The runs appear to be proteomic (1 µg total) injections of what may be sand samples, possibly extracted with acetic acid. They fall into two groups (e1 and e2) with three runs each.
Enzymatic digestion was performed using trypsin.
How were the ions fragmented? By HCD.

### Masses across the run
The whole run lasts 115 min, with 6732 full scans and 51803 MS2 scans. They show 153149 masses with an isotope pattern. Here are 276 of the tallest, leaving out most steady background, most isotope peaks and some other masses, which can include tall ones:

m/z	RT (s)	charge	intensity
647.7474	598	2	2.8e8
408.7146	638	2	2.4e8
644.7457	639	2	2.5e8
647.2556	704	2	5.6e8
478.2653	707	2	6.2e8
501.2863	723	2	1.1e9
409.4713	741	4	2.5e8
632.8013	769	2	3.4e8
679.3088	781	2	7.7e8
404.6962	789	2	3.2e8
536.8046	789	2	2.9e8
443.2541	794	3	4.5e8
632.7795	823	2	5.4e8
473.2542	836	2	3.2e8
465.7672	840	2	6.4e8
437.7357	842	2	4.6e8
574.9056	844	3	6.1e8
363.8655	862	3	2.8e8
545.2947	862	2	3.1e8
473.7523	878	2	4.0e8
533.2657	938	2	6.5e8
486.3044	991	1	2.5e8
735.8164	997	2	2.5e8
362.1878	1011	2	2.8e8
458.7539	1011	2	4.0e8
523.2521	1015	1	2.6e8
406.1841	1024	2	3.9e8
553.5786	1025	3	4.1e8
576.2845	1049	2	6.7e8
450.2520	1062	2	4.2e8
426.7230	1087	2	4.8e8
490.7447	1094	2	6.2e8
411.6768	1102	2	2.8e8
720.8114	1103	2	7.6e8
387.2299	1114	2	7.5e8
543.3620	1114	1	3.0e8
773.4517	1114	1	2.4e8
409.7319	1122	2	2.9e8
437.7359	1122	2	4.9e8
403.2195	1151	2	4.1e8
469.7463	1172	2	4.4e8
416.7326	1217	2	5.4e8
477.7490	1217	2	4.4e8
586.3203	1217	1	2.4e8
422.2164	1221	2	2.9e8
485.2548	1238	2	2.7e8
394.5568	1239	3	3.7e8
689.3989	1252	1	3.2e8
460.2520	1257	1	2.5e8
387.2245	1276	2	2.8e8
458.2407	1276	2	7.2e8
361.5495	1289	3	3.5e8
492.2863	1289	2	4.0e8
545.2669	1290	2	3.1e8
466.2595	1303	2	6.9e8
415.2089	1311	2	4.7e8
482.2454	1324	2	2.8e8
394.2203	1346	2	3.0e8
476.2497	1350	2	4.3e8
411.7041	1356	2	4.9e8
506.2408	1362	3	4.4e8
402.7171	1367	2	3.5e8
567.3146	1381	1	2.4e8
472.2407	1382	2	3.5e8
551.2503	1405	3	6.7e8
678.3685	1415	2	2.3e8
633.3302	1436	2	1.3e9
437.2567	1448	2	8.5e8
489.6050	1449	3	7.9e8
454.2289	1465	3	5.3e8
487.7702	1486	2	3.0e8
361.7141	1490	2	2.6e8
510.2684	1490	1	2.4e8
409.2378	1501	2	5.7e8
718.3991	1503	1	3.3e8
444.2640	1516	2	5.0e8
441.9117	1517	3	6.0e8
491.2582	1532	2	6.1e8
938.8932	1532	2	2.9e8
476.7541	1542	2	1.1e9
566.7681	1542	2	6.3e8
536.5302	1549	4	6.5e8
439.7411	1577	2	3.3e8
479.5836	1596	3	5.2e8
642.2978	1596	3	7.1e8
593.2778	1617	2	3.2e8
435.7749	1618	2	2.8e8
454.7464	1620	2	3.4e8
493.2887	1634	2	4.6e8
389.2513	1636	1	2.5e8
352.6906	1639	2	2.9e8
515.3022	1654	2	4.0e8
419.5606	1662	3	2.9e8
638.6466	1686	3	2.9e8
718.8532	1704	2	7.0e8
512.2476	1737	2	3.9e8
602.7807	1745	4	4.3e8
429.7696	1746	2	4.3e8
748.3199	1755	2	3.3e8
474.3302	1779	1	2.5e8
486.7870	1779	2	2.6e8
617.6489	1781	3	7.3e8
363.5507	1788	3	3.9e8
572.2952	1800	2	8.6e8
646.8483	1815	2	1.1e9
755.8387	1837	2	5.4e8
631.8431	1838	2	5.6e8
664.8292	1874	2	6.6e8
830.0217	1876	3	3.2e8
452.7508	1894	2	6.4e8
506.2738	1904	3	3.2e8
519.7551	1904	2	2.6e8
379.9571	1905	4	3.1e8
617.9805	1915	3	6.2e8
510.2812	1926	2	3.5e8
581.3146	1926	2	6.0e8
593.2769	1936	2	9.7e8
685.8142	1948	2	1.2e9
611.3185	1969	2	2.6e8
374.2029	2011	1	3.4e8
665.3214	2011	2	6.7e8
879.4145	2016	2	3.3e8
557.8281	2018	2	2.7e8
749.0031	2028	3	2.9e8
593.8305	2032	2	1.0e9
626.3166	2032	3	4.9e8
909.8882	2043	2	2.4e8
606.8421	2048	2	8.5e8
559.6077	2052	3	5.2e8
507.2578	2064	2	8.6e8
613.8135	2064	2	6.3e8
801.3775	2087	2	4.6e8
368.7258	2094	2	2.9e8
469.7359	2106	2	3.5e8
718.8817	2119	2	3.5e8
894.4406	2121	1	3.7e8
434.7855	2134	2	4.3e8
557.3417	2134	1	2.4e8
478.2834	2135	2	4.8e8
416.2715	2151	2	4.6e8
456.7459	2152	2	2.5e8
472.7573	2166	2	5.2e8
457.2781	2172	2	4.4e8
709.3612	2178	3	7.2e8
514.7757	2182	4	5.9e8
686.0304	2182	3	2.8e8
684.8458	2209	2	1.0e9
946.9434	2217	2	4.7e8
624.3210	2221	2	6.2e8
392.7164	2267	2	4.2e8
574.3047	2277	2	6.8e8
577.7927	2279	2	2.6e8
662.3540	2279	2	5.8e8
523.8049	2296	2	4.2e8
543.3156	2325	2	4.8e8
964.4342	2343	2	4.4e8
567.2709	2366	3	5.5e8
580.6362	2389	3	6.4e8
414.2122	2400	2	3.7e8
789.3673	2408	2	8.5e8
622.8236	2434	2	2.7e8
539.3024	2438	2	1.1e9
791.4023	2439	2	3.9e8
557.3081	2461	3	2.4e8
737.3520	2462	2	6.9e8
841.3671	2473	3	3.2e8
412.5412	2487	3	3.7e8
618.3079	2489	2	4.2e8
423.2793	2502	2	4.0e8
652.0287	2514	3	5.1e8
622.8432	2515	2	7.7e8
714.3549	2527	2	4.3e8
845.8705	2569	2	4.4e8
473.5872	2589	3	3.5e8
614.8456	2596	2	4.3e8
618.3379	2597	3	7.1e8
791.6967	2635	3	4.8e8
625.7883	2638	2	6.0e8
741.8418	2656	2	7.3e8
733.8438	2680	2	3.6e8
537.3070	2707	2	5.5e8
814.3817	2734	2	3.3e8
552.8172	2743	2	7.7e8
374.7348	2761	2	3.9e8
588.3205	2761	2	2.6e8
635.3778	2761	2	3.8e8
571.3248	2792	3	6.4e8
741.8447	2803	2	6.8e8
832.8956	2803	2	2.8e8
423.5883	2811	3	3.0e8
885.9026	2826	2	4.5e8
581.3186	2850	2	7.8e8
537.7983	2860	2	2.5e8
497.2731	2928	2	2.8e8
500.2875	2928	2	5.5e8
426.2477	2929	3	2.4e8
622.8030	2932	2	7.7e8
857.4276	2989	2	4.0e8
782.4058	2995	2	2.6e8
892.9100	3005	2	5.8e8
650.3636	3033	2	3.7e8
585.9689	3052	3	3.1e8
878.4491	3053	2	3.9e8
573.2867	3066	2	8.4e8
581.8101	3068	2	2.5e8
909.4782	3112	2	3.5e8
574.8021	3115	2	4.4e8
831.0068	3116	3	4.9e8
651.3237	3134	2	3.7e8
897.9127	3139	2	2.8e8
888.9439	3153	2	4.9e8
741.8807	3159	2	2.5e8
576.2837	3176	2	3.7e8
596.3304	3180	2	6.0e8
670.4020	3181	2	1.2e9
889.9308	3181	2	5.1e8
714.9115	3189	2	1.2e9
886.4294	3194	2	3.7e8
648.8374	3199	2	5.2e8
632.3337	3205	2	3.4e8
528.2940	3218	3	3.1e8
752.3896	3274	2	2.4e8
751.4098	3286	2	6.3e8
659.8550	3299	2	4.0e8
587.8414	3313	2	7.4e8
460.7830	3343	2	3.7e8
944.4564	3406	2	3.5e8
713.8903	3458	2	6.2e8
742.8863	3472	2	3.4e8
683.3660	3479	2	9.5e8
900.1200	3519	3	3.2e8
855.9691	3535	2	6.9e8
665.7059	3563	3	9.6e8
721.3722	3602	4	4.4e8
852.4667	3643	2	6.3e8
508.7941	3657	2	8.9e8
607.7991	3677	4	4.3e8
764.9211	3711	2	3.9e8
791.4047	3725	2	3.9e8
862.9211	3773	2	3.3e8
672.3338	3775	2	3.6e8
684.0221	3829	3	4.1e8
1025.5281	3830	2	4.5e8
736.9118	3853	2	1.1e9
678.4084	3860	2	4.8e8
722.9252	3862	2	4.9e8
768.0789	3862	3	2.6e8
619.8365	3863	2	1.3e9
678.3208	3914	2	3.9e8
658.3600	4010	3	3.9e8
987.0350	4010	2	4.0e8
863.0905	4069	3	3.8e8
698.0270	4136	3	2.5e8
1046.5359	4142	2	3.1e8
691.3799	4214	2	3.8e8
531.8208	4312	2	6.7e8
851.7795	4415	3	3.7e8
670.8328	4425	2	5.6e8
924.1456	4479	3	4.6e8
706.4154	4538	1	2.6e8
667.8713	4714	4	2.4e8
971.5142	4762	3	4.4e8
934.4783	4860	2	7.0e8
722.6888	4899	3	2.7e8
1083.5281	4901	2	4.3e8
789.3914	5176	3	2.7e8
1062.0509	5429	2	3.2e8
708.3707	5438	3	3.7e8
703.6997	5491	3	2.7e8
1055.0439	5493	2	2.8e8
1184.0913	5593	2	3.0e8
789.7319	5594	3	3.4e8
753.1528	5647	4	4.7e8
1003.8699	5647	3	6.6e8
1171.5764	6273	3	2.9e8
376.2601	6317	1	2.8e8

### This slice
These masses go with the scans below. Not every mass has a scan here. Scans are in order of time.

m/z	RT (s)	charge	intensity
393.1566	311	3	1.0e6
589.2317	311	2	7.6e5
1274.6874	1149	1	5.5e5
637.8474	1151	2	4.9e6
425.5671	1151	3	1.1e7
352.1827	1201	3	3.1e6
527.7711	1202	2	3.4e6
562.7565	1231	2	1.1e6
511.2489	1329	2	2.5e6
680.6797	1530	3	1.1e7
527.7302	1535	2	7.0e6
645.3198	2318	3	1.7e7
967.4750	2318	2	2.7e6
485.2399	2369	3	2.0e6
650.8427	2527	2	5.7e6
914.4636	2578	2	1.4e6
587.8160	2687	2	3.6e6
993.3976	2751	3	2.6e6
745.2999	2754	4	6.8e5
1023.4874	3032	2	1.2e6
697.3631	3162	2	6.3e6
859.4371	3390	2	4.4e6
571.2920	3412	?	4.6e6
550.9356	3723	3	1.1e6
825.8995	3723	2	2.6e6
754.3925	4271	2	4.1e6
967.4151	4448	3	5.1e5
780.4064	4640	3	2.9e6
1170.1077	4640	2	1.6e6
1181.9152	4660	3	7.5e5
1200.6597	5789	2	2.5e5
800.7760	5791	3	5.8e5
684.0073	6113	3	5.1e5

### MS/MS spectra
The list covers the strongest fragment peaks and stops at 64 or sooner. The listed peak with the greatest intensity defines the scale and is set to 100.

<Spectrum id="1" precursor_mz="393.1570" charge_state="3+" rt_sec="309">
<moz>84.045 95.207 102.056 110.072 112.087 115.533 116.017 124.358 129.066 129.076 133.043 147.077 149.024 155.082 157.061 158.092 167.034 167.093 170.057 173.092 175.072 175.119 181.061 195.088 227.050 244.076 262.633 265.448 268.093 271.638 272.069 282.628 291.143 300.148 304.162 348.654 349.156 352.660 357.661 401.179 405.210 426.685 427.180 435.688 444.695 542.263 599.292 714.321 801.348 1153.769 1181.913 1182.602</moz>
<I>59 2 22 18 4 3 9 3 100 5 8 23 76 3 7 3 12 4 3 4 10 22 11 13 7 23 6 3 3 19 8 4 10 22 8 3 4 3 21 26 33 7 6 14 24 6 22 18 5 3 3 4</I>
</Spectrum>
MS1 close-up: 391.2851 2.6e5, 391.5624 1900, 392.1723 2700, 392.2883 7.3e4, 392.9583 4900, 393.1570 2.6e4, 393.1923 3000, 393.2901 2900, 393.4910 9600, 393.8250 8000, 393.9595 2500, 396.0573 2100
Peptide: EC(+57.02)SSDGHTER 99%
Peaks accounted for:
y1	175.119
y2	304.162
y3	405.210
y4	542.263
y4++	271.638
y5	599.292
y5++	300.148
y6	714.321
y6++	357.661
y7	801.348
y7++	401.179
y8++	444.695
y1-NH3	158.092
y4-H2O++	262.633
y5-H2O++	291.143
y6-H2O++	348.654
y8-H2O++	435.688
b2-H2O	272.069
a1	102.056
int. SS-CO	147.077
int. SS-H2O	157.061
int. GH-CO	167.093
int. SS	175.072
int. GH	195.088
imm E-H2O	84.045
imm H	110.072
imm R-NH3	112.087
imm C(cam)	133.043

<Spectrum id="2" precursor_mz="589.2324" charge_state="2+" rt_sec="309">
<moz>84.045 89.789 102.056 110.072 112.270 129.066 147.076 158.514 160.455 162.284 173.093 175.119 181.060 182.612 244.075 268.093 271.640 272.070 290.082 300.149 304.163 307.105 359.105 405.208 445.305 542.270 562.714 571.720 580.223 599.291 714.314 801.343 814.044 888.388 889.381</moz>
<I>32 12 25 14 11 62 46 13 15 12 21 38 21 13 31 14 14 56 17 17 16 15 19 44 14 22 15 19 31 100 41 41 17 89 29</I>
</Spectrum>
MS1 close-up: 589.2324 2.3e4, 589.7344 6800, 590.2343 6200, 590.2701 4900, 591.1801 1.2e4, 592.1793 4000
The same neutral mass as scan 1, in a different charge state and at about the same time. Shared peaks include scan 1's y1, y2, y3, y4, y5, y5++, y6 and y7.
Peptide: EC(+57.02)SSDGHTER 99%
Peaks accounted for:
y1	175.119
y2	304.163
y3	405.208
y4	542.270
y5	599.291
y5++	300.149
y6	714.314
y7	801.343
y8	888.388
b2	290.082
b2-H2O	272.070
b3-H2O	359.105
a1	102.056
parent-H2O++	580.223
imm E-H2O	84.045
imm H	110.072

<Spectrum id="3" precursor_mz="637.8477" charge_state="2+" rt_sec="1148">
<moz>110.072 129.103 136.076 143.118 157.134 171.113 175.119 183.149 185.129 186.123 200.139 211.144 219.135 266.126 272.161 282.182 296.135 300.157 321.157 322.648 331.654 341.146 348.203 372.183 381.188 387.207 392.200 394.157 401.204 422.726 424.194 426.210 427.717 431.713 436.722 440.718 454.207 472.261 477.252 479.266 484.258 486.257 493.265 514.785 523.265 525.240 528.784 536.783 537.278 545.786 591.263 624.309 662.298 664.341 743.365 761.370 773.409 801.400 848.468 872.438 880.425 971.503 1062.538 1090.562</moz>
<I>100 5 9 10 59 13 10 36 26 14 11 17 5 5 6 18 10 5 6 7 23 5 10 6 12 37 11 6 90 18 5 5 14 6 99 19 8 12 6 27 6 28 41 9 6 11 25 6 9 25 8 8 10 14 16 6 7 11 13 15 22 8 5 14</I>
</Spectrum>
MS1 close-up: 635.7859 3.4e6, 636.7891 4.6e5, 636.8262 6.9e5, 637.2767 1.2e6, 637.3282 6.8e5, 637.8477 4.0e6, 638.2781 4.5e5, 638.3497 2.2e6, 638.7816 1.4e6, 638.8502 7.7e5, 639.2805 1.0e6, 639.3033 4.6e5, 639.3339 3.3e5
Peptide: ALPIHTSAGHAVT 99%
Peaks accounted for:
y2	219.135
y5	484.258
y8	743.365
y8++	372.183
y9	880.425
y9++	440.718
y11	1090.562
y11++	545.786
b2	185.129
b3	282.182
b9	848.468
b10++	493.265
b11++	528.784
y3-H2O	272.161
y6-H2O	537.278
y7-H2O	624.309
y9-H2O++	431.713
y11-H2O++	536.783
a2	157.134
int. AGH	266.126
int. PIH	348.203
imm H	110.072

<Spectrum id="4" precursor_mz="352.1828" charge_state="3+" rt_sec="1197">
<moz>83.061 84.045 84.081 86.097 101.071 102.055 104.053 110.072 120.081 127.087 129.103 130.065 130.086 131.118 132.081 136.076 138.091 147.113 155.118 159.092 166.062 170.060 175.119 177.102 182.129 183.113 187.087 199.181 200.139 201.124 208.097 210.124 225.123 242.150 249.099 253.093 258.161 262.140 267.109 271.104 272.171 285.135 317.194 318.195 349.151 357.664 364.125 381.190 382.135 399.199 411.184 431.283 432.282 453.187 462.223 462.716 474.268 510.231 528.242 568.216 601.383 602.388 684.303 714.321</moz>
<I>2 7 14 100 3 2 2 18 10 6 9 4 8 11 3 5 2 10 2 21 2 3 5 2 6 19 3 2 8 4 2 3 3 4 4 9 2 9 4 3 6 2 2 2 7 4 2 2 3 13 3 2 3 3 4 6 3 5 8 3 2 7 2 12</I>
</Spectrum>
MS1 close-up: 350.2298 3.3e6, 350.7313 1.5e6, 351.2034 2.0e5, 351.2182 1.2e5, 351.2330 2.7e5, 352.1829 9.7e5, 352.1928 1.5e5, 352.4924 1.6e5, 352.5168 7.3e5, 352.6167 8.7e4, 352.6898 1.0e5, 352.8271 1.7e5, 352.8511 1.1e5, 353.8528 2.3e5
Peptide: LQVWEHDK 99%
Peaks accounted for:
y1	147.113
y2	262.140
y3	399.199
y4	528.242
y5	714.321
y5++	357.664
b2	242.150
y1-H2O	129.103
y1-NH3	130.086
y3-H2O	381.190
y4-H2O	510.231
y5-NH3++	349.151
y7-H2O++	462.223
y7-NH3++	462.716
b2-NH3	225.123
int. EH-H2O	249.099
int. HD	253.093
int. EH	267.109
int. EHD-H2O	364.125
int. EHD	382.135
int. WEH	453.187
int. WEHD	568.216
imm E-H2O	84.045
imm K-NH3	84.081
imm L/I	86.097
imm Q	101.071
imm E	102.055
imm H	110.072
imm W	159.092

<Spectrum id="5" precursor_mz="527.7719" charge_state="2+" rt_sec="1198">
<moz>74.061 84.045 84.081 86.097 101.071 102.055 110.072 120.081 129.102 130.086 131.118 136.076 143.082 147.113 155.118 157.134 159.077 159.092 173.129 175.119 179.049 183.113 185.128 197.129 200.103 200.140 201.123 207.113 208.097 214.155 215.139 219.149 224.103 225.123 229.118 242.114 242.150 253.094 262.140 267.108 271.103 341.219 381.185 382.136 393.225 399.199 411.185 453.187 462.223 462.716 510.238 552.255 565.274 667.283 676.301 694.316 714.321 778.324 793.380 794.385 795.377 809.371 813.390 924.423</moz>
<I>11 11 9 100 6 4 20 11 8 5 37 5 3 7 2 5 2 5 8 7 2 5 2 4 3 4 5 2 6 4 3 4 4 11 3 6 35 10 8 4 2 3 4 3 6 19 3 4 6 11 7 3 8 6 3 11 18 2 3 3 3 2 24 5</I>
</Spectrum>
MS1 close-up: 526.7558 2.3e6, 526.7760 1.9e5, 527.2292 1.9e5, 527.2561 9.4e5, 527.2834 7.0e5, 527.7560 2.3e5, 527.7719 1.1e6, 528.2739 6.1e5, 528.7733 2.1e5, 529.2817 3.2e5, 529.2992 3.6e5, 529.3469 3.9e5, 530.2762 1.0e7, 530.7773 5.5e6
The same neutral mass as scan 4, at another charge and at about the same time. Shared peaks include that scan's b2, y1, y2, y3 and y5.
Peptide: LQVWEHDK 99%
Peaks accounted for:
y1	147.113
y2	262.140
y3	399.199
y5	714.321
y6	813.390
b2	242.150
b3	341.219
y1-H2O	129.102
y1-NH3	130.086
y3-H2O	381.185
y6-H2O	795.377
y7-NH3	924.423
y7-H2O++	462.223
y7-NH3++	462.716
b2-NH3	225.123
a2	214.155
int. HD	253.094
int. EH	267.108
int. EHD	382.136
int. WEH	453.187
int. VWEH	552.255
imm E-H2O	84.045
imm K-NH3	84.081
imm L/I	86.097
imm Q	101.071
imm E	102.055
imm H	110.072
imm W	159.092

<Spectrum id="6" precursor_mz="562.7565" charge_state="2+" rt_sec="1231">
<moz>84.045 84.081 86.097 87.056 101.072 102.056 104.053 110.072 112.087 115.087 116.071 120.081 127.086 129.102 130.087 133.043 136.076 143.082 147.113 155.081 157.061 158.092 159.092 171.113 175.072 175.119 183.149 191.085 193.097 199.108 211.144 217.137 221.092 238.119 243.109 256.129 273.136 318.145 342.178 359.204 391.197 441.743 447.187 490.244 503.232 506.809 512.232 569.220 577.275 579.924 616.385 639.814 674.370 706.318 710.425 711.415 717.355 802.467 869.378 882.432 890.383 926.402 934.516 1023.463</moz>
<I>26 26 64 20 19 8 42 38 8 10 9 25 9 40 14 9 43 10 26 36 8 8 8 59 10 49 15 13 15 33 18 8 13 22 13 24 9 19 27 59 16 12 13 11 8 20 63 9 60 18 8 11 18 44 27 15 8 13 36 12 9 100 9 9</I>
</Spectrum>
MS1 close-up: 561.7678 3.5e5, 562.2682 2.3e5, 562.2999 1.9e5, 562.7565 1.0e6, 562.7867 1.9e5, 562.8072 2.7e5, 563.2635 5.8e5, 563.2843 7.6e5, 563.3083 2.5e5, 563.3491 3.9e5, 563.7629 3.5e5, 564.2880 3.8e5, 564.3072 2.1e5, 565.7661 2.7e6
Peptide: TPGYESMPSR 99%
Peaks accounted for:
y1	175.119
y3	359.204
y4	490.244
y5	577.275
y6	706.318
y7	869.378
y8	926.402
y9	1023.463
y9++	512.232
b2	199.108
b3	256.129
y1-NH3	158.092
y3-NH3	342.178
y9-H2O++	503.232
b3-H2O	238.119
a2	171.113
int. PG-CO	127.086
int. PG	155.081
int. GY-CO	193.097
int. GY	221.092
int. PGY	318.145
int. PGYE	447.187
imm E-H2O	84.045
imm E	102.056
imm M	104.053
imm R-NH3	112.087
imm Y	136.076

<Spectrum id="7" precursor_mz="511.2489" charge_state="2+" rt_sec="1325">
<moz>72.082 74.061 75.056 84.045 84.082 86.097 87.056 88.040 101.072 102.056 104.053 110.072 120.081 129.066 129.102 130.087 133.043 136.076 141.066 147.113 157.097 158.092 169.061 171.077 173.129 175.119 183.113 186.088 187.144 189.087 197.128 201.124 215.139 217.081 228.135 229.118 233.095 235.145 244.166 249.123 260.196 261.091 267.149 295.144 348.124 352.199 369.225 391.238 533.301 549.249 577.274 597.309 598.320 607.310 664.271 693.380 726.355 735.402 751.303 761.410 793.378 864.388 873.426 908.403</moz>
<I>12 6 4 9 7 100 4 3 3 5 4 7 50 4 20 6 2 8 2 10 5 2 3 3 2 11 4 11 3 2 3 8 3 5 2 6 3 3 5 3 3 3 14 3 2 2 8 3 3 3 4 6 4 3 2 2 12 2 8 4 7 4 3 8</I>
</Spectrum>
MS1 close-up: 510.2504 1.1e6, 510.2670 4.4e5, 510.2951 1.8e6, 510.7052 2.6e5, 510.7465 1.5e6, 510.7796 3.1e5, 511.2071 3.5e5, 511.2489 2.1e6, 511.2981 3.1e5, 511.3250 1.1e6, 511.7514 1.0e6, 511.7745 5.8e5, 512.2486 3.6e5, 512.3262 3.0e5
Peptide: IDGESEMIK 98%
Peaks accounted for:
y1	147.113
y2	260.196
y3	391.238
y5	607.310
y7	793.378
y8	908.403
b2	229.118
y1-H2O	129.102
y1-NH3	130.087
a2	201.124
int. SEM	348.124
imm E-H2O	84.045
imm K-NH3	84.082
imm L/I	86.097
imm D	88.040
imm E	102.056
imm M	104.053

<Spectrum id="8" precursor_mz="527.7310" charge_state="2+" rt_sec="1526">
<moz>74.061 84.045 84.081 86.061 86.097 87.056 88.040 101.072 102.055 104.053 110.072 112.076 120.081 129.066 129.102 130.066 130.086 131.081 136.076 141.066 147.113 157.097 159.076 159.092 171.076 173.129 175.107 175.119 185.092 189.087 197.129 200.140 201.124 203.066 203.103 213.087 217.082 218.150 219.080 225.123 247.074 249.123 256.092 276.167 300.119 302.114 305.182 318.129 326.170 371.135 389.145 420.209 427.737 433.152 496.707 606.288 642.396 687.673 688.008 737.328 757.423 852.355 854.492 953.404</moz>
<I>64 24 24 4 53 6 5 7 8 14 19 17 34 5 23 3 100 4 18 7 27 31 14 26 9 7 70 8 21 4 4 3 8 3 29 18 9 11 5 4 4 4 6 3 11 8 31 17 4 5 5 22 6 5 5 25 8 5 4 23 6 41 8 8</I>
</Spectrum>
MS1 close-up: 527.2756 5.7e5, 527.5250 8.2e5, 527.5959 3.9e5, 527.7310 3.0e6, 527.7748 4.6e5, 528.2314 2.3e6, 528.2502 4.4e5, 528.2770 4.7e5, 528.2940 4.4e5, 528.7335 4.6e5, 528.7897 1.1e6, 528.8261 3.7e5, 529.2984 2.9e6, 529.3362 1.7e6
Peptide: TTDMWDSAK 99%
Peaks accounted for:
y1	147.113
y2	218.150
y3	305.182
y4	420.209
y5	606.288
y6	737.328
y7	852.355
y8	953.404
b2	203.103
b3	318.129
y1-H2O	129.102
y1-NH3	130.086
y2-H2O	200.140
y2-NH3	201.124
b2-H2O	185.092
b3-H2O	300.119
a1	74.061
a2	175.107
int. SA-CO	131.081
int. SA-H2O	141.066
int. SA	159.076
int. TD-CO	189.087
int. DS	203.066
int. TD	217.082
int. DM-CO	219.080
int. DM	247.074
int. WD	302.114
int. WDS-H2O	371.135
int. WDS	389.145
int. DMW	433.152
imm K-NH3	84.081
imm D	88.040
imm M	104.053
imm W	159.092

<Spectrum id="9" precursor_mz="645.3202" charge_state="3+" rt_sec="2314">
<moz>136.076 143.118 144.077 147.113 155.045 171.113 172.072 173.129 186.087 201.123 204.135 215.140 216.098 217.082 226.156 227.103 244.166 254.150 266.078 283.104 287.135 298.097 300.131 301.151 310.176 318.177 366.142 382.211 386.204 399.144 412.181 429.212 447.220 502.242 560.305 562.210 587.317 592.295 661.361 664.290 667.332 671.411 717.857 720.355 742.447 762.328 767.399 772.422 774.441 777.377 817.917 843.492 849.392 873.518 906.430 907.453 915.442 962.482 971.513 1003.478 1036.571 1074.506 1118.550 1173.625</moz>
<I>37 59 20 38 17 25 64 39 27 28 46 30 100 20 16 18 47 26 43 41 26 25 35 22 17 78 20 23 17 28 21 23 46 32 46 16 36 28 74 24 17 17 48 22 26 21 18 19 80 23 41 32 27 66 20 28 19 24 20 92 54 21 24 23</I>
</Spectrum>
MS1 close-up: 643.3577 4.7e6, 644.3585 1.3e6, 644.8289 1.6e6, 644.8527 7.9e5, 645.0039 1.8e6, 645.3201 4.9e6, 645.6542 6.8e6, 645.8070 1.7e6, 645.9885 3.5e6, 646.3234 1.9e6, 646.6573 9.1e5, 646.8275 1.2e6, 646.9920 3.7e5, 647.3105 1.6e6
Peptide: NGQTVTC(+57.02)HYVLTLENGK 99%
Peaks accounted for:
y1	147.113
y2	204.135
y3	318.177
y4	447.220
y5	560.305
y7	774.441
y9	1036.571
y10	1173.625
y10++	587.317
y11++	667.332
y12++	717.857
y13++	767.399
y14++	817.917
b2	172.072
b3	300.131
y3-NH3	301.151
y4-H2O	429.212
b2-NH3	155.045
b3-NH3	283.104
a2	144.077
int. TV-CO	173.129
int. GQ	186.087
int. TV	201.123
int. LT	215.140
int. GQT	287.135
int. C(+57.02)H	298.097
int. GQTV	386.204
int. TC(+57.02)H	399.144
int. TC(+57.02)HY	562.210
imm Y	136.076
Looks chimeric with: KSEITVNAQLEQSTEQK/3 at m/z 645.00, with y5 592.295, y6 720.355, b7 772.422, y7 849.392, y8 962.482, b9 971.513

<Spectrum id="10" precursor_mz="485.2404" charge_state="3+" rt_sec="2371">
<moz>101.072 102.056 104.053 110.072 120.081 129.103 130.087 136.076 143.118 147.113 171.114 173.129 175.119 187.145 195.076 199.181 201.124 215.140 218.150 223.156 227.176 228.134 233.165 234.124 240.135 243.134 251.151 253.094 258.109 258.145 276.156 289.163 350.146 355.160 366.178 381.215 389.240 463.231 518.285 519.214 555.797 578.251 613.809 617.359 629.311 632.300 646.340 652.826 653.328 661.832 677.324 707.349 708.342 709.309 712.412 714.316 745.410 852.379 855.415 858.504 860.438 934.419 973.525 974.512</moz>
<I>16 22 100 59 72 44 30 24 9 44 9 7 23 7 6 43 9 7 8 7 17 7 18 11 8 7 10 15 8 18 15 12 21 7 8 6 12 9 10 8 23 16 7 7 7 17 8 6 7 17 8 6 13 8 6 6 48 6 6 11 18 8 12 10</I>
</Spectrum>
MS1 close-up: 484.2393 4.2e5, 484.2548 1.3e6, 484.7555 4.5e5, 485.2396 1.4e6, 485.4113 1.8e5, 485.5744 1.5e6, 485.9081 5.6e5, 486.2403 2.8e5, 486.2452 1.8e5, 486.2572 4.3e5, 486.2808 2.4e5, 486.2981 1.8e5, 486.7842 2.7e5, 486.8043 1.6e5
Peptide: MPDHLDVQELEK 99%
Peaks accounted for:
y1	147.113
y2	276.156
y3	389.240
y4	518.285
y5	646.340
y6	745.410
y7	860.438
y8	973.525
y9++	555.797
y11++	661.832
b6	709.309
y1-H2O	129.103
y1-NH3	130.087
y2-H2O	258.145
y5-NH3	629.311
y11-H2O++	652.826
y11-NH3++	653.328
int. EL-CO	215.140
int. HL-CO	223.156
int. VQ	228.134
int. EL	243.134
int. HL	251.151
int. DH	253.094
int. QE	258.109
int. PDH	350.146
int. DHL	366.178
int. PDHL	463.231
int. PDHLDV	677.324
imm Q	101.072
imm E	102.056
imm M	104.053
imm H	110.072

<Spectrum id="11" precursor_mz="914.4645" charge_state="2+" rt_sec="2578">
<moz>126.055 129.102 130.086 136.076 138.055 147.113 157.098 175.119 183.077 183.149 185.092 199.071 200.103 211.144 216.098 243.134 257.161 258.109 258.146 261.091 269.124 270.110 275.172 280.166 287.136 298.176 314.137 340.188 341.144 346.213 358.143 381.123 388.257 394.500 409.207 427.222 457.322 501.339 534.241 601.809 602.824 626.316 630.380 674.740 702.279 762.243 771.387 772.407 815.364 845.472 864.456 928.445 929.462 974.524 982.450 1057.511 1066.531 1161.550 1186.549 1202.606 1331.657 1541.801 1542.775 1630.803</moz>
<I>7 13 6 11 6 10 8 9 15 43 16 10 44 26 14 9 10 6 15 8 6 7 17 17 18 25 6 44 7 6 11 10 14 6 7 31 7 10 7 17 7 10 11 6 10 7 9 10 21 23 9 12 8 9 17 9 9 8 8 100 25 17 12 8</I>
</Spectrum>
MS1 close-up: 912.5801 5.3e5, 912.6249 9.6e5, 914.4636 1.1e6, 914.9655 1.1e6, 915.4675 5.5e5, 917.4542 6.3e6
Peptide: AQSPIEPMESQELIQK 99%
Peaks accounted for:
y1	147.113
y2	275.172
y3	388.257
y4	501.339
y5	630.380
y7	845.472
y8	974.524
y10	1202.606
y10++	601.809
y11	1331.657
y13	1541.801
y13++	771.387
b2	200.103
b3	287.136
b6	626.316
y1-H2O	129.102
y1-NH3	130.086
y2-H2O	257.161
y2-NH3	258.146
b2-NH3	183.077
b3-H2O	269.124
b3-NH3	270.110
int. SP-CO	157.098
int. PI-CO	183.149
int. SP	185.092
int. PI	211.144
int. QS	216.098
int. IE	243.134
int. QE	258.109
int. ME	261.091
int. SPI-H2O	280.166
int. SPI	298.176
int. PIE	340.188
int. EPM	358.143
int. SPIE	427.222
int. PMESQE	702.279

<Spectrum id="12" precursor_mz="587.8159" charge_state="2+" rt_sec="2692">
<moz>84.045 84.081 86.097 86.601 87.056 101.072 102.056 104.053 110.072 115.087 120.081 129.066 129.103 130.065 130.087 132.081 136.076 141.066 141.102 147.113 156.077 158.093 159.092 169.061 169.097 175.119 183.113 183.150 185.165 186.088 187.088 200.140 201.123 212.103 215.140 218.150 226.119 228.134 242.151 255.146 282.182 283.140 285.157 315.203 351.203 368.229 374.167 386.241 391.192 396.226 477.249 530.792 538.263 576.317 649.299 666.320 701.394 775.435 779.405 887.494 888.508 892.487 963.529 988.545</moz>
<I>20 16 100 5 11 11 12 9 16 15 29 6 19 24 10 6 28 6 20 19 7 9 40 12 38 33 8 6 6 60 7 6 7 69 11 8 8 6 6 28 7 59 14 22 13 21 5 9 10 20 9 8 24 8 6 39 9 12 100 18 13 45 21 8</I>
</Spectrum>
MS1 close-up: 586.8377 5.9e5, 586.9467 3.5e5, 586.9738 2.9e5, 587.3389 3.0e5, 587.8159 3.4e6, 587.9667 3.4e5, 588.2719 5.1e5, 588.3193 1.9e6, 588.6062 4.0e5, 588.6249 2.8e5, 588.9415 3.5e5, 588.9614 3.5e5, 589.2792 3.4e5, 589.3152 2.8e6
Peptide: GGPAILQFSER 99%
Peaks accounted for:
y1	175.119
y3	391.192
y4	538.263
y5	666.320
y6	779.405
y7	892.487
y8	963.529
y9++	530.792
b3	212.103
b4	283.140
b5	396.226
y1-NH3	158.093
y3-NH3	374.167
y5-NH3	649.299
a2	87.056
a4	255.146
a5	368.229
int. PA-CO	141.102
int. PA	169.097
int. GPA	226.119
int. LQ	242.151
int. PAI	282.182
imm E-H2O	84.045
imm L/I	86.097
imm Q	101.072
imm E	102.056
imm F	120.081

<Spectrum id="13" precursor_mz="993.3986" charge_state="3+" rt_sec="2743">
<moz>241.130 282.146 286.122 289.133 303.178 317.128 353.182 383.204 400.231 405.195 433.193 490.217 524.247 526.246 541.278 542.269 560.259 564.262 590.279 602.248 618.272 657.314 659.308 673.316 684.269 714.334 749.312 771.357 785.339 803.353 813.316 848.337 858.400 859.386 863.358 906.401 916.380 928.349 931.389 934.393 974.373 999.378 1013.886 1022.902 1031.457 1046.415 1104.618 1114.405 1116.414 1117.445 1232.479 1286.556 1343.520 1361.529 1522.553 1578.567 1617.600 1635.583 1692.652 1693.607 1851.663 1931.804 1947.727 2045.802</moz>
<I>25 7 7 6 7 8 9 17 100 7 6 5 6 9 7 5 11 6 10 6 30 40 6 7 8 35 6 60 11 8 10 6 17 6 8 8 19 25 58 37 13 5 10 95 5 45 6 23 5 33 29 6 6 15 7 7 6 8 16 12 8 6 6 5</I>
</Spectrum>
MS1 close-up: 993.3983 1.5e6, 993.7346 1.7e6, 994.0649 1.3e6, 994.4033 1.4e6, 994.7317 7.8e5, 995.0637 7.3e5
Peptide: GAGMPGMFGGAPPSAGGGC(+57.02)EDADC(+57.02)GGPC(+57.02)PGAR 99%
Peaks accounted for:
y3	303.178
y4	400.231
y5	560.259
y6	657.314
y7	714.334
y8	771.357
y9	931.389
y10	1046.415
y11	1117.445
y12	1232.479
y13	1361.529
y15	1578.567
y16	1635.583
y20	1947.727
y20++	974.373
y21++	1022.902
b4	317.128
b7	602.248
b8	749.312
b10	863.358
b11	934.393
b12	1031.457
b15	1286.556
y4-NH3	383.204
y13-H2O	1343.520
y16-H2O	1617.600
y21-H2O++	1013.886
b11-H2O	916.380
a4	289.133
a11	906.401
int. PPS	282.146
int. GMP	286.122
int. APPS	353.182
int. PGMF	433.193

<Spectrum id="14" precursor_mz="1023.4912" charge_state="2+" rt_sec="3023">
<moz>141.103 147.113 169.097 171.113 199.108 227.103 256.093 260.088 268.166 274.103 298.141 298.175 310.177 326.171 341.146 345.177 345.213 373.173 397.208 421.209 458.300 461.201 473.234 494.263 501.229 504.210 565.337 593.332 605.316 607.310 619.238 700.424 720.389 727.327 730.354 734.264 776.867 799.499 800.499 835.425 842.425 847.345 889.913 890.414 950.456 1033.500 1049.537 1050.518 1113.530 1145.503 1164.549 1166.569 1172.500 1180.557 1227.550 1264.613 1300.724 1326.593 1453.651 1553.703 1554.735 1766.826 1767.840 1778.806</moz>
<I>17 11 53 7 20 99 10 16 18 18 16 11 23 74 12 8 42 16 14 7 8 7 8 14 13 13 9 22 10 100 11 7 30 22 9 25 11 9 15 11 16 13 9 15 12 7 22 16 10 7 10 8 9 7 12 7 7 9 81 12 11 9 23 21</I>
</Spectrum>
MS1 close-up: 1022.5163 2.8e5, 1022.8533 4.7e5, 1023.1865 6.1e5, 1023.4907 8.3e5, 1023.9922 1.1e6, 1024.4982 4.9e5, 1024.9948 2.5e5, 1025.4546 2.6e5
Peptide: APVPEVPENYDDIPAEYK 99%
Peaks accounted for:
y1	147.113
y2	310.177
y5	607.310
y6	720.389
y7	835.425
y8	950.456
y9	1113.530
y10	1227.550
y12	1453.651
y12++	727.327
y13++	776.867
y15	1778.806
y15++	889.913
b2	169.097
b3	268.166
b5	494.263
b6	593.332
b12	1326.593
y3-H2O	421.209
a2	141.103
a6	565.337
int. PE-CO	199.108
int. PE	227.103
int. PAE	298.141
int. VPE	326.171
int. PEN	341.146
int. DIPA	397.208
int. PENY	504.210
int. PENYD	619.238
int. PENYDD	734.264
y15++ isotope	890.414

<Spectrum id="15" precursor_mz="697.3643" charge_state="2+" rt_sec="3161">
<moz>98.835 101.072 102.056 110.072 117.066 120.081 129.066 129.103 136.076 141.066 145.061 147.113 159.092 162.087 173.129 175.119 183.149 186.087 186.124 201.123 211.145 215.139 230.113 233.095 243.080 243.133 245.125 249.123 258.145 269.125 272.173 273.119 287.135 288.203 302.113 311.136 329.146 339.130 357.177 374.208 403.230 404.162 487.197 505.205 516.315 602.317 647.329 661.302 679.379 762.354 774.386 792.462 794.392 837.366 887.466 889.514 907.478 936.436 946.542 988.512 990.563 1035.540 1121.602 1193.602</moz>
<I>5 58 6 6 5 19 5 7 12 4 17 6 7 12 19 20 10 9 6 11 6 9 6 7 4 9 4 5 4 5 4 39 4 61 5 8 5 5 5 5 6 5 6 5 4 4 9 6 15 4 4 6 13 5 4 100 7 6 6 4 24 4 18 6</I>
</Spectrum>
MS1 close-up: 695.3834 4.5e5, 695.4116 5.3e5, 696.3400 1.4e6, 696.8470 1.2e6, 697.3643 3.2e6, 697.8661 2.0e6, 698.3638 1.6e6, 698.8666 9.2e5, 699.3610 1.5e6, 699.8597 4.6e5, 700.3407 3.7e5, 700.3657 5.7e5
Peptide: SGQMTPIYIDLR 99%
Peaks accounted for:
y1	175.119
y2	288.203
y3	403.230
y4	516.315
y5	679.379
y6	792.462
y7	889.514
y8	990.563
y9	1121.602
b2	145.061
b3	273.119
b4	404.162
b5	505.205
b5-H2O	487.197
a2	117.066
a3	245.125
int. PI-CO	183.149
int. GQ	186.087
int. PI	211.145
int. MT	233.095
int. PIY	374.208
int. PIYID	602.317
imm Q	101.072
imm Y	136.076

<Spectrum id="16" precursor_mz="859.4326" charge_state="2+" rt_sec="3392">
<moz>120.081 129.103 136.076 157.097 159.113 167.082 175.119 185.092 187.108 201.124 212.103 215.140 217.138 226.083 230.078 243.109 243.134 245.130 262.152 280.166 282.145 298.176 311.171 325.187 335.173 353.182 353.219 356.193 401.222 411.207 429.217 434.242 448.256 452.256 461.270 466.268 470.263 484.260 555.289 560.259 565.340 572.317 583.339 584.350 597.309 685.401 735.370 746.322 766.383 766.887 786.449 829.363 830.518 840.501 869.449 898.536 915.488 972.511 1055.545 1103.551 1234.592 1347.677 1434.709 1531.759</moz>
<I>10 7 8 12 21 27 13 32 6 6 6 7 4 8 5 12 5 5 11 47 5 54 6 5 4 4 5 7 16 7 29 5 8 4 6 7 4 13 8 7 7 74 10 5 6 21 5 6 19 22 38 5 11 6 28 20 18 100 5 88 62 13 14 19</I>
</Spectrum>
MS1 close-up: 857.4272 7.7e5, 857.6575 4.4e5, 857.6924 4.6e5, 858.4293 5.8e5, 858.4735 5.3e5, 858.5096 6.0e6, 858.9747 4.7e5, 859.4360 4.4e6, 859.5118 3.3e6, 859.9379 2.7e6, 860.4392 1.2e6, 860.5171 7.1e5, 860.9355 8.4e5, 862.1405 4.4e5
Peptide: SVPSLMMGETLPNVSR 99%
Peaks accounted for:
y1	175.119
y2	262.152
y5	572.317
y6	685.401
y7	786.449
y8	915.488
y9	972.511
y10	1103.551
y11	1234.592
y12	1347.677
y13	1434.709
y14	1531.759
y14++	766.383
b2	187.108
y5-NH3	555.289
b4-H2O	353.182
b5-H2O	466.268
b6-H2O	597.309
a2	159.113
int. PS-CO	157.097
int. PS-H2O	167.082
int. PS	185.092
int. SL	201.124
int. PN	212.103
int. TL	215.140
int. LM-CO	217.138
int. LM	245.130
int. PSL-H2O	280.166
int. PSL	298.176
int. PNV	311.171
int. LPN	325.187
int. PSLM	429.217
int. PSLMM	560.259
y14++ isotope	766.887

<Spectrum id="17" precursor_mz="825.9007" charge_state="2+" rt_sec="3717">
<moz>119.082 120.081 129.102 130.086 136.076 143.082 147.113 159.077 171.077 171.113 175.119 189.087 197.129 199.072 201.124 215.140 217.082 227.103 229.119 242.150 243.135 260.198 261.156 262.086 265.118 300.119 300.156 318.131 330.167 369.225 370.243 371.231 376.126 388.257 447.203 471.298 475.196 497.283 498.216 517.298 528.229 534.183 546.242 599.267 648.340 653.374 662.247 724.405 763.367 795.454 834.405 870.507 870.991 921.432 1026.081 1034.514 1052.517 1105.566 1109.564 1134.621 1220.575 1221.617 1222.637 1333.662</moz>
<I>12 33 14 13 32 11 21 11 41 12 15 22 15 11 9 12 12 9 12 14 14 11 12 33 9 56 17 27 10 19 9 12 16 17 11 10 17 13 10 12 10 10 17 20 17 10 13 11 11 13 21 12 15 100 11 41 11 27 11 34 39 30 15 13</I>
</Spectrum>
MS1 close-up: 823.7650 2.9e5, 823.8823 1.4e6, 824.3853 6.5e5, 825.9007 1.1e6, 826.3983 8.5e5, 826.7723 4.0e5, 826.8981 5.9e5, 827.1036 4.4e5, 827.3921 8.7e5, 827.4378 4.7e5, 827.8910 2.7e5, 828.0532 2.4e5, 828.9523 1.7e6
Peptide: TSELDAISADMEQIK 99%
Peaks accounted for:
y1	147.113
y2	260.198
y3	388.257
y4	517.298
y5	648.340
y6	763.367
y7	834.405
y8	921.432
y9	1034.514
y10	1105.566
y11	1220.575
y12	1333.662
b2	189.087
b3	318.131
b5	546.242
y1-H2O	129.102
y1-NH3	130.086
y3-H2O	370.243
y3-NH3	371.231
b2-H2O	171.077
b3-H2O	300.119
b5-H2O	528.229
b6-H2O	599.267
int. SA	159.077
int. SE-H2O	199.072
int. IS	201.124
int. EL-CO	215.140
int. SE	217.082
int. LD	229.119
int. QI	242.150
int. EL	243.135
int. LDA	300.156
int. SEL	330.167
Looks chimeric with: TC(+57.02)NVLVALEQQSPEIAAGVHVNK/3 at m/z 826.44, with y2 261.156, b2 262.086, b4 475.196, y4 497.283, y6 653.374, y8 795.454, y11 1134.621

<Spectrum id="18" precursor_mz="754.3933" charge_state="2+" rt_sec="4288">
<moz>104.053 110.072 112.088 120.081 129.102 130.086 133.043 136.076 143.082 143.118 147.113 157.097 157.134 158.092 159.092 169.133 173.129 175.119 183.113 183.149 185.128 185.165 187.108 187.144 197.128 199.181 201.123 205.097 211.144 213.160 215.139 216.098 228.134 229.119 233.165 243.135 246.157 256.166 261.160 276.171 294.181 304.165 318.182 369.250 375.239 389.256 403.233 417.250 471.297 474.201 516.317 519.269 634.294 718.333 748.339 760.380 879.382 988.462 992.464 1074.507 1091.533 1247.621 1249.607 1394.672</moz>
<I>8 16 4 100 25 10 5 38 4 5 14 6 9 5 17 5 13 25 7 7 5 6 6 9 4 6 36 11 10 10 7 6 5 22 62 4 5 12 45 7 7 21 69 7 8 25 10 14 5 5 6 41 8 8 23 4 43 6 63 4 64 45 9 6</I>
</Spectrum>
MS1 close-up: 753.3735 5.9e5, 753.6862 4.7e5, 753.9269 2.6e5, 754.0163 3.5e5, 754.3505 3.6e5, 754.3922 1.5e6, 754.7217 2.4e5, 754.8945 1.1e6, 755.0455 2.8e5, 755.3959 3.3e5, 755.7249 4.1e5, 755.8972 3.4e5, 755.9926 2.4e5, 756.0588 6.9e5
Peptide: IFGVVLMNDWSAR 99%
Peaks accounted for:
y1	175.119
y2	246.157
y4	519.269
y5	634.294
y6	748.339
y7	879.382
y8	992.464
y9	1091.533
y11	1247.621
b2	261.160
b3	318.182
b4	417.250
b5	516.317
y1-NH3	158.092
y9-NH3	1074.507
a2	233.165
a4	389.256
int. GV-CO	129.102
int. GV	157.097
int. VL-CO	185.165
int. FG	205.097
int. VL	213.160
int. GVV	256.166
int. FGV	304.165
int. GVVL	369.250
int. FGVV	403.233
int. LMND	474.201
imm M	104.053
imm R-NH3	112.088
imm F	120.081
imm W	159.092

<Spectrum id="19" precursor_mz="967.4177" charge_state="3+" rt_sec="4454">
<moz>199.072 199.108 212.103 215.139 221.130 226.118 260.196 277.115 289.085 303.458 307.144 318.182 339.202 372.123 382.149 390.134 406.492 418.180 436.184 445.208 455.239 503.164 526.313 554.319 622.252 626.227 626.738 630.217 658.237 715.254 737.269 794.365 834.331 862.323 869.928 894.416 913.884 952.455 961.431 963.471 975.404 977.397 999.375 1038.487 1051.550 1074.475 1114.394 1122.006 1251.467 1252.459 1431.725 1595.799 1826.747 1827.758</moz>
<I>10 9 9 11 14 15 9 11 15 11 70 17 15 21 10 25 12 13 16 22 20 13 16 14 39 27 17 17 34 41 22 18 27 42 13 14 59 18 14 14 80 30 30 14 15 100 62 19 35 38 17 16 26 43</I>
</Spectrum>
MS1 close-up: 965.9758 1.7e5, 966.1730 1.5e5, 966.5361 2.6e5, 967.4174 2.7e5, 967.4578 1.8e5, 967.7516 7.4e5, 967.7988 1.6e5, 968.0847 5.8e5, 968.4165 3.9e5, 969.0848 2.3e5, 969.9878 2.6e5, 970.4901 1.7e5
Peptide: (+26.02)-M(+15.99)DTMHGFLVPTYTLHDFDDGEEC(+57.02)K 90%
Peaks accounted for:
y2	307.144
y3	436.184
y5	622.252
y6	737.269
y8	999.375
y9	1114.394
y10	1251.467
y10++	626.227
y15	1826.747
y15++	913.884
y19++	1122.006
b2	289.085
b3	390.134
b5	658.237
b6	715.254
b7	862.323
b8	975.404
b9	1074.475
y3-H2O	418.180
b3-H2O	372.123
b4-H2O	503.164
a7	834.331
int. PT	199.108
int. TL	215.139
int. GFL	318.182
int. HGFL	455.239
y10 isotope	1252.459
y15 isotope	1827.758

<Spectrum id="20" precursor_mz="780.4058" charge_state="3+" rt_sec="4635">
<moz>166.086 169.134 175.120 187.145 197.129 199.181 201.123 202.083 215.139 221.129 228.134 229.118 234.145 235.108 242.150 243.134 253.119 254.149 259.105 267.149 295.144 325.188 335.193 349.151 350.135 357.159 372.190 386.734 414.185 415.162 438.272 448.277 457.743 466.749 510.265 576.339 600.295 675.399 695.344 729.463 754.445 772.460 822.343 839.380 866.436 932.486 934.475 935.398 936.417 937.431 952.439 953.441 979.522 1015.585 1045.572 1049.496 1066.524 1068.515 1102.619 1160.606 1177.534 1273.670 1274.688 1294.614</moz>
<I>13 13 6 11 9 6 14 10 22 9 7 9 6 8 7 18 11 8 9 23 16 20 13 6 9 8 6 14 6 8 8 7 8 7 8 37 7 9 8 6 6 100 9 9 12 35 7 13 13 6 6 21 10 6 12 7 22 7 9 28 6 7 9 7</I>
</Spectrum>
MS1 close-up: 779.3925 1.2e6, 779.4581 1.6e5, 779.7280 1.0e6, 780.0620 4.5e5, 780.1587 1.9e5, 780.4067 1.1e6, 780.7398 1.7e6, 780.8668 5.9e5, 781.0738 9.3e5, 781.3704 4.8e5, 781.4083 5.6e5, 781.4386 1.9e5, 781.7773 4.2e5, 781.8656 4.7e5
Peptide: FFASELSGNIIDIC(+57.02)PVGALTSK 99%
Peaks accounted for:
y2	234.145
y3	335.193
y4	448.277
y6	576.339
y7	675.399
y8	772.460
y8++	386.734
y9	932.486
y9++	466.749
y10	1045.572
y11	1160.606
y12	1273.670
b2	295.144
b6	695.344
b8	839.380
b9	953.441
b10	1066.524
b12	1294.614
y8-H2O	754.445
y9-H2O++	457.743
b9-NH3	936.417
b10-NH3	1049.496
a2	267.149
int. PV-CO	169.134
int. LT-CO	187.145
int. PV	197.129
int. LS	201.123
int. LT	215.139
int. NI	228.134
int. ID	229.118
int. GAL	242.150
int. EL	243.134
int. PVG	254.149
int. SGN	259.105
int. PVGA	325.188
int. C(+57.02)PV	357.159
int. LSGN	372.190
int. PVGAL	438.272
Looks chimeric with: ASTHIVEAGIIFSSAQLQSILR/3 at m/z 781.10, with y1 175.120, b5 510.265, y6 729.463, b9 866.436, b10 979.522, y9 1015.585, y10 1102.619

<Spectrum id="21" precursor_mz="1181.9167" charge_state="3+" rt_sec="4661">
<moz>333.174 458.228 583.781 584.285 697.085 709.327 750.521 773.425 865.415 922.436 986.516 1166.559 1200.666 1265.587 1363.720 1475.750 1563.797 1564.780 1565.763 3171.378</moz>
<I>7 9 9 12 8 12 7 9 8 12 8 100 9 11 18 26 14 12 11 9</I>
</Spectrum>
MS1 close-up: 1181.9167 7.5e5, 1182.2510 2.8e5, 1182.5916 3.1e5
Peptide: VSEQLNAGNVYVNTYNDVSPLVPFGGVGESGFGR via the M+1 peak 55%
Peaks accounted for:
y7	709.327
y9	865.415
y10	922.436
y12	1166.559
y12++	583.781
y15	1475.750
y12++ isotope	584.285

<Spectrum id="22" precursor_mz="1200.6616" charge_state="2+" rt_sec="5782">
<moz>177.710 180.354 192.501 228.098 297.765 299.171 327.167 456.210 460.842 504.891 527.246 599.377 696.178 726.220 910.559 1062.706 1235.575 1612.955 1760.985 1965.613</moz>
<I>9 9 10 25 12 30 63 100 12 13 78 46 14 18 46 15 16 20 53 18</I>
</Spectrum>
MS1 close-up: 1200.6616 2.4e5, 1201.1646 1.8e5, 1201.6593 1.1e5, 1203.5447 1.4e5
Peptide: (+42.01)-ANVEAIPGYLTATFPTLPIEIK 90%
Peaks accounted for:
y5	599.377
y8	910.559
y16	1760.985
b2	228.098
b3	327.167
b4	456.210
b5	527.246
a3	299.171

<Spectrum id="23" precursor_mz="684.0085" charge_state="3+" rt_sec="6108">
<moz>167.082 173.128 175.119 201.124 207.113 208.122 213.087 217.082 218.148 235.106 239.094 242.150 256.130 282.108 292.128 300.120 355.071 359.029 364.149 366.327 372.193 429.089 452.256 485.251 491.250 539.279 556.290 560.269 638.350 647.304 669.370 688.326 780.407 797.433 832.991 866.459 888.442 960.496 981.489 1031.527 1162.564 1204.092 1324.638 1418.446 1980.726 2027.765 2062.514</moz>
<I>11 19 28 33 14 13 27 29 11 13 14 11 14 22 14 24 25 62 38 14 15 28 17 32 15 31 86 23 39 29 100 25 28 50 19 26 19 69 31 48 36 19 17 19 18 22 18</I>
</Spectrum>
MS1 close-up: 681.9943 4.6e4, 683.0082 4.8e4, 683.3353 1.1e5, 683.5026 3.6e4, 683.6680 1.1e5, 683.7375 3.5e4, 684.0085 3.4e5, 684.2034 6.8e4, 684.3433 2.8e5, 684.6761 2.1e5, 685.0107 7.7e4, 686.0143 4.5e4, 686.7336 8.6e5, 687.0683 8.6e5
Peptide: ISPDSFIQMAYQLAFYR 99%
Peaks accounted for:
y1	175.119
y3	485.251
y4	556.290
y5	669.370
y6	797.433
y7	960.496
y8	1031.527
y9	1162.564
b2	201.124
b6	647.304
b8	888.442
y6-NH3	780.407
a2	173.128
int. SF-CO	207.113
int. PD	213.087
int. SF	235.106
int. IQ	242.150
int. SPD-H2O	282.108
int. YQ	292.128
int. SPD	300.120
int. PDSFI	560.269
int. PDSFIQ	688.326

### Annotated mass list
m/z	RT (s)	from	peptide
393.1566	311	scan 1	EC(+57.02)SSDGHTER
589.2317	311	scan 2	EC(+57.02)SSDGHTER
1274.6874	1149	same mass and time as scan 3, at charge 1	ALPIHTSAGHAVT
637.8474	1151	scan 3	ALPIHTSAGHAVT
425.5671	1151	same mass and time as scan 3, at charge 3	ALPIHTSAGHAVT
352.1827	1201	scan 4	LQVWEHDK
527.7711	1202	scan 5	LQVWEHDK
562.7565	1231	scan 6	TPGYESMPSR
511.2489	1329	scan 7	IDGESEMIK
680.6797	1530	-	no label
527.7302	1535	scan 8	TTDMWDSAK
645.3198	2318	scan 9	NGQTVTC(+57.02)HYVLTLENGK
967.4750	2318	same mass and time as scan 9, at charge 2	NGQTVTC(+57.02)HYVLTLENGK
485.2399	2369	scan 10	MPDHLDVQELEK
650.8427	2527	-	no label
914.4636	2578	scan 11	AQSPIEPMESQELIQK
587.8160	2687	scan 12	GGPAILQFSER
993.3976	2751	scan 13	GAGMPGMFGGAPPSAGGGC(+57.02)EDADC(+57.02)GGPC(+57.02)PGAR
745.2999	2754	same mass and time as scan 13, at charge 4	GAGMPGMFGGAPPSAGGGC(+57.02)EDADC(+57.02)GGPC(+57.02)PGAR
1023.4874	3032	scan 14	APVPEVPENYDDIPAEYK
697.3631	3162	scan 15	SGQMTPIYIDLR
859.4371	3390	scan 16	SVPSLMMGETLPNVSR
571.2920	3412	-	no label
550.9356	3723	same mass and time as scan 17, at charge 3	TSELDAISADMEQIK
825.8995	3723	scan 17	TSELDAISADMEQIK
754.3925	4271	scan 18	IFGVVLMNDWSAR
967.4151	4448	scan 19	(+26.02)-M(+15.99)DTMHGFLVPTYTLHDFDDGEEC(+57.02)K
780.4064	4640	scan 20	FFASELSGNIIDIC(+57.02)PVGALTSK
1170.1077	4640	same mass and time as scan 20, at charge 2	FFASELSGNIIDIC(+57.02)PVGALTSK
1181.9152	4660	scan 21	VSEQLNAGNVYVNTYNDVSPLVPFGGVGESGFGR via the M+1 peak (uncertain)
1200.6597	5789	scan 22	(+42.01)-ANVEAIPGYLTATFPTLPIEIK
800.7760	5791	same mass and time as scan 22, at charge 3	(+42.01)-ANVEAIPGYLTATFPTLPIEIK
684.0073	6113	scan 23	ISPDSFIQMAYQLAFYR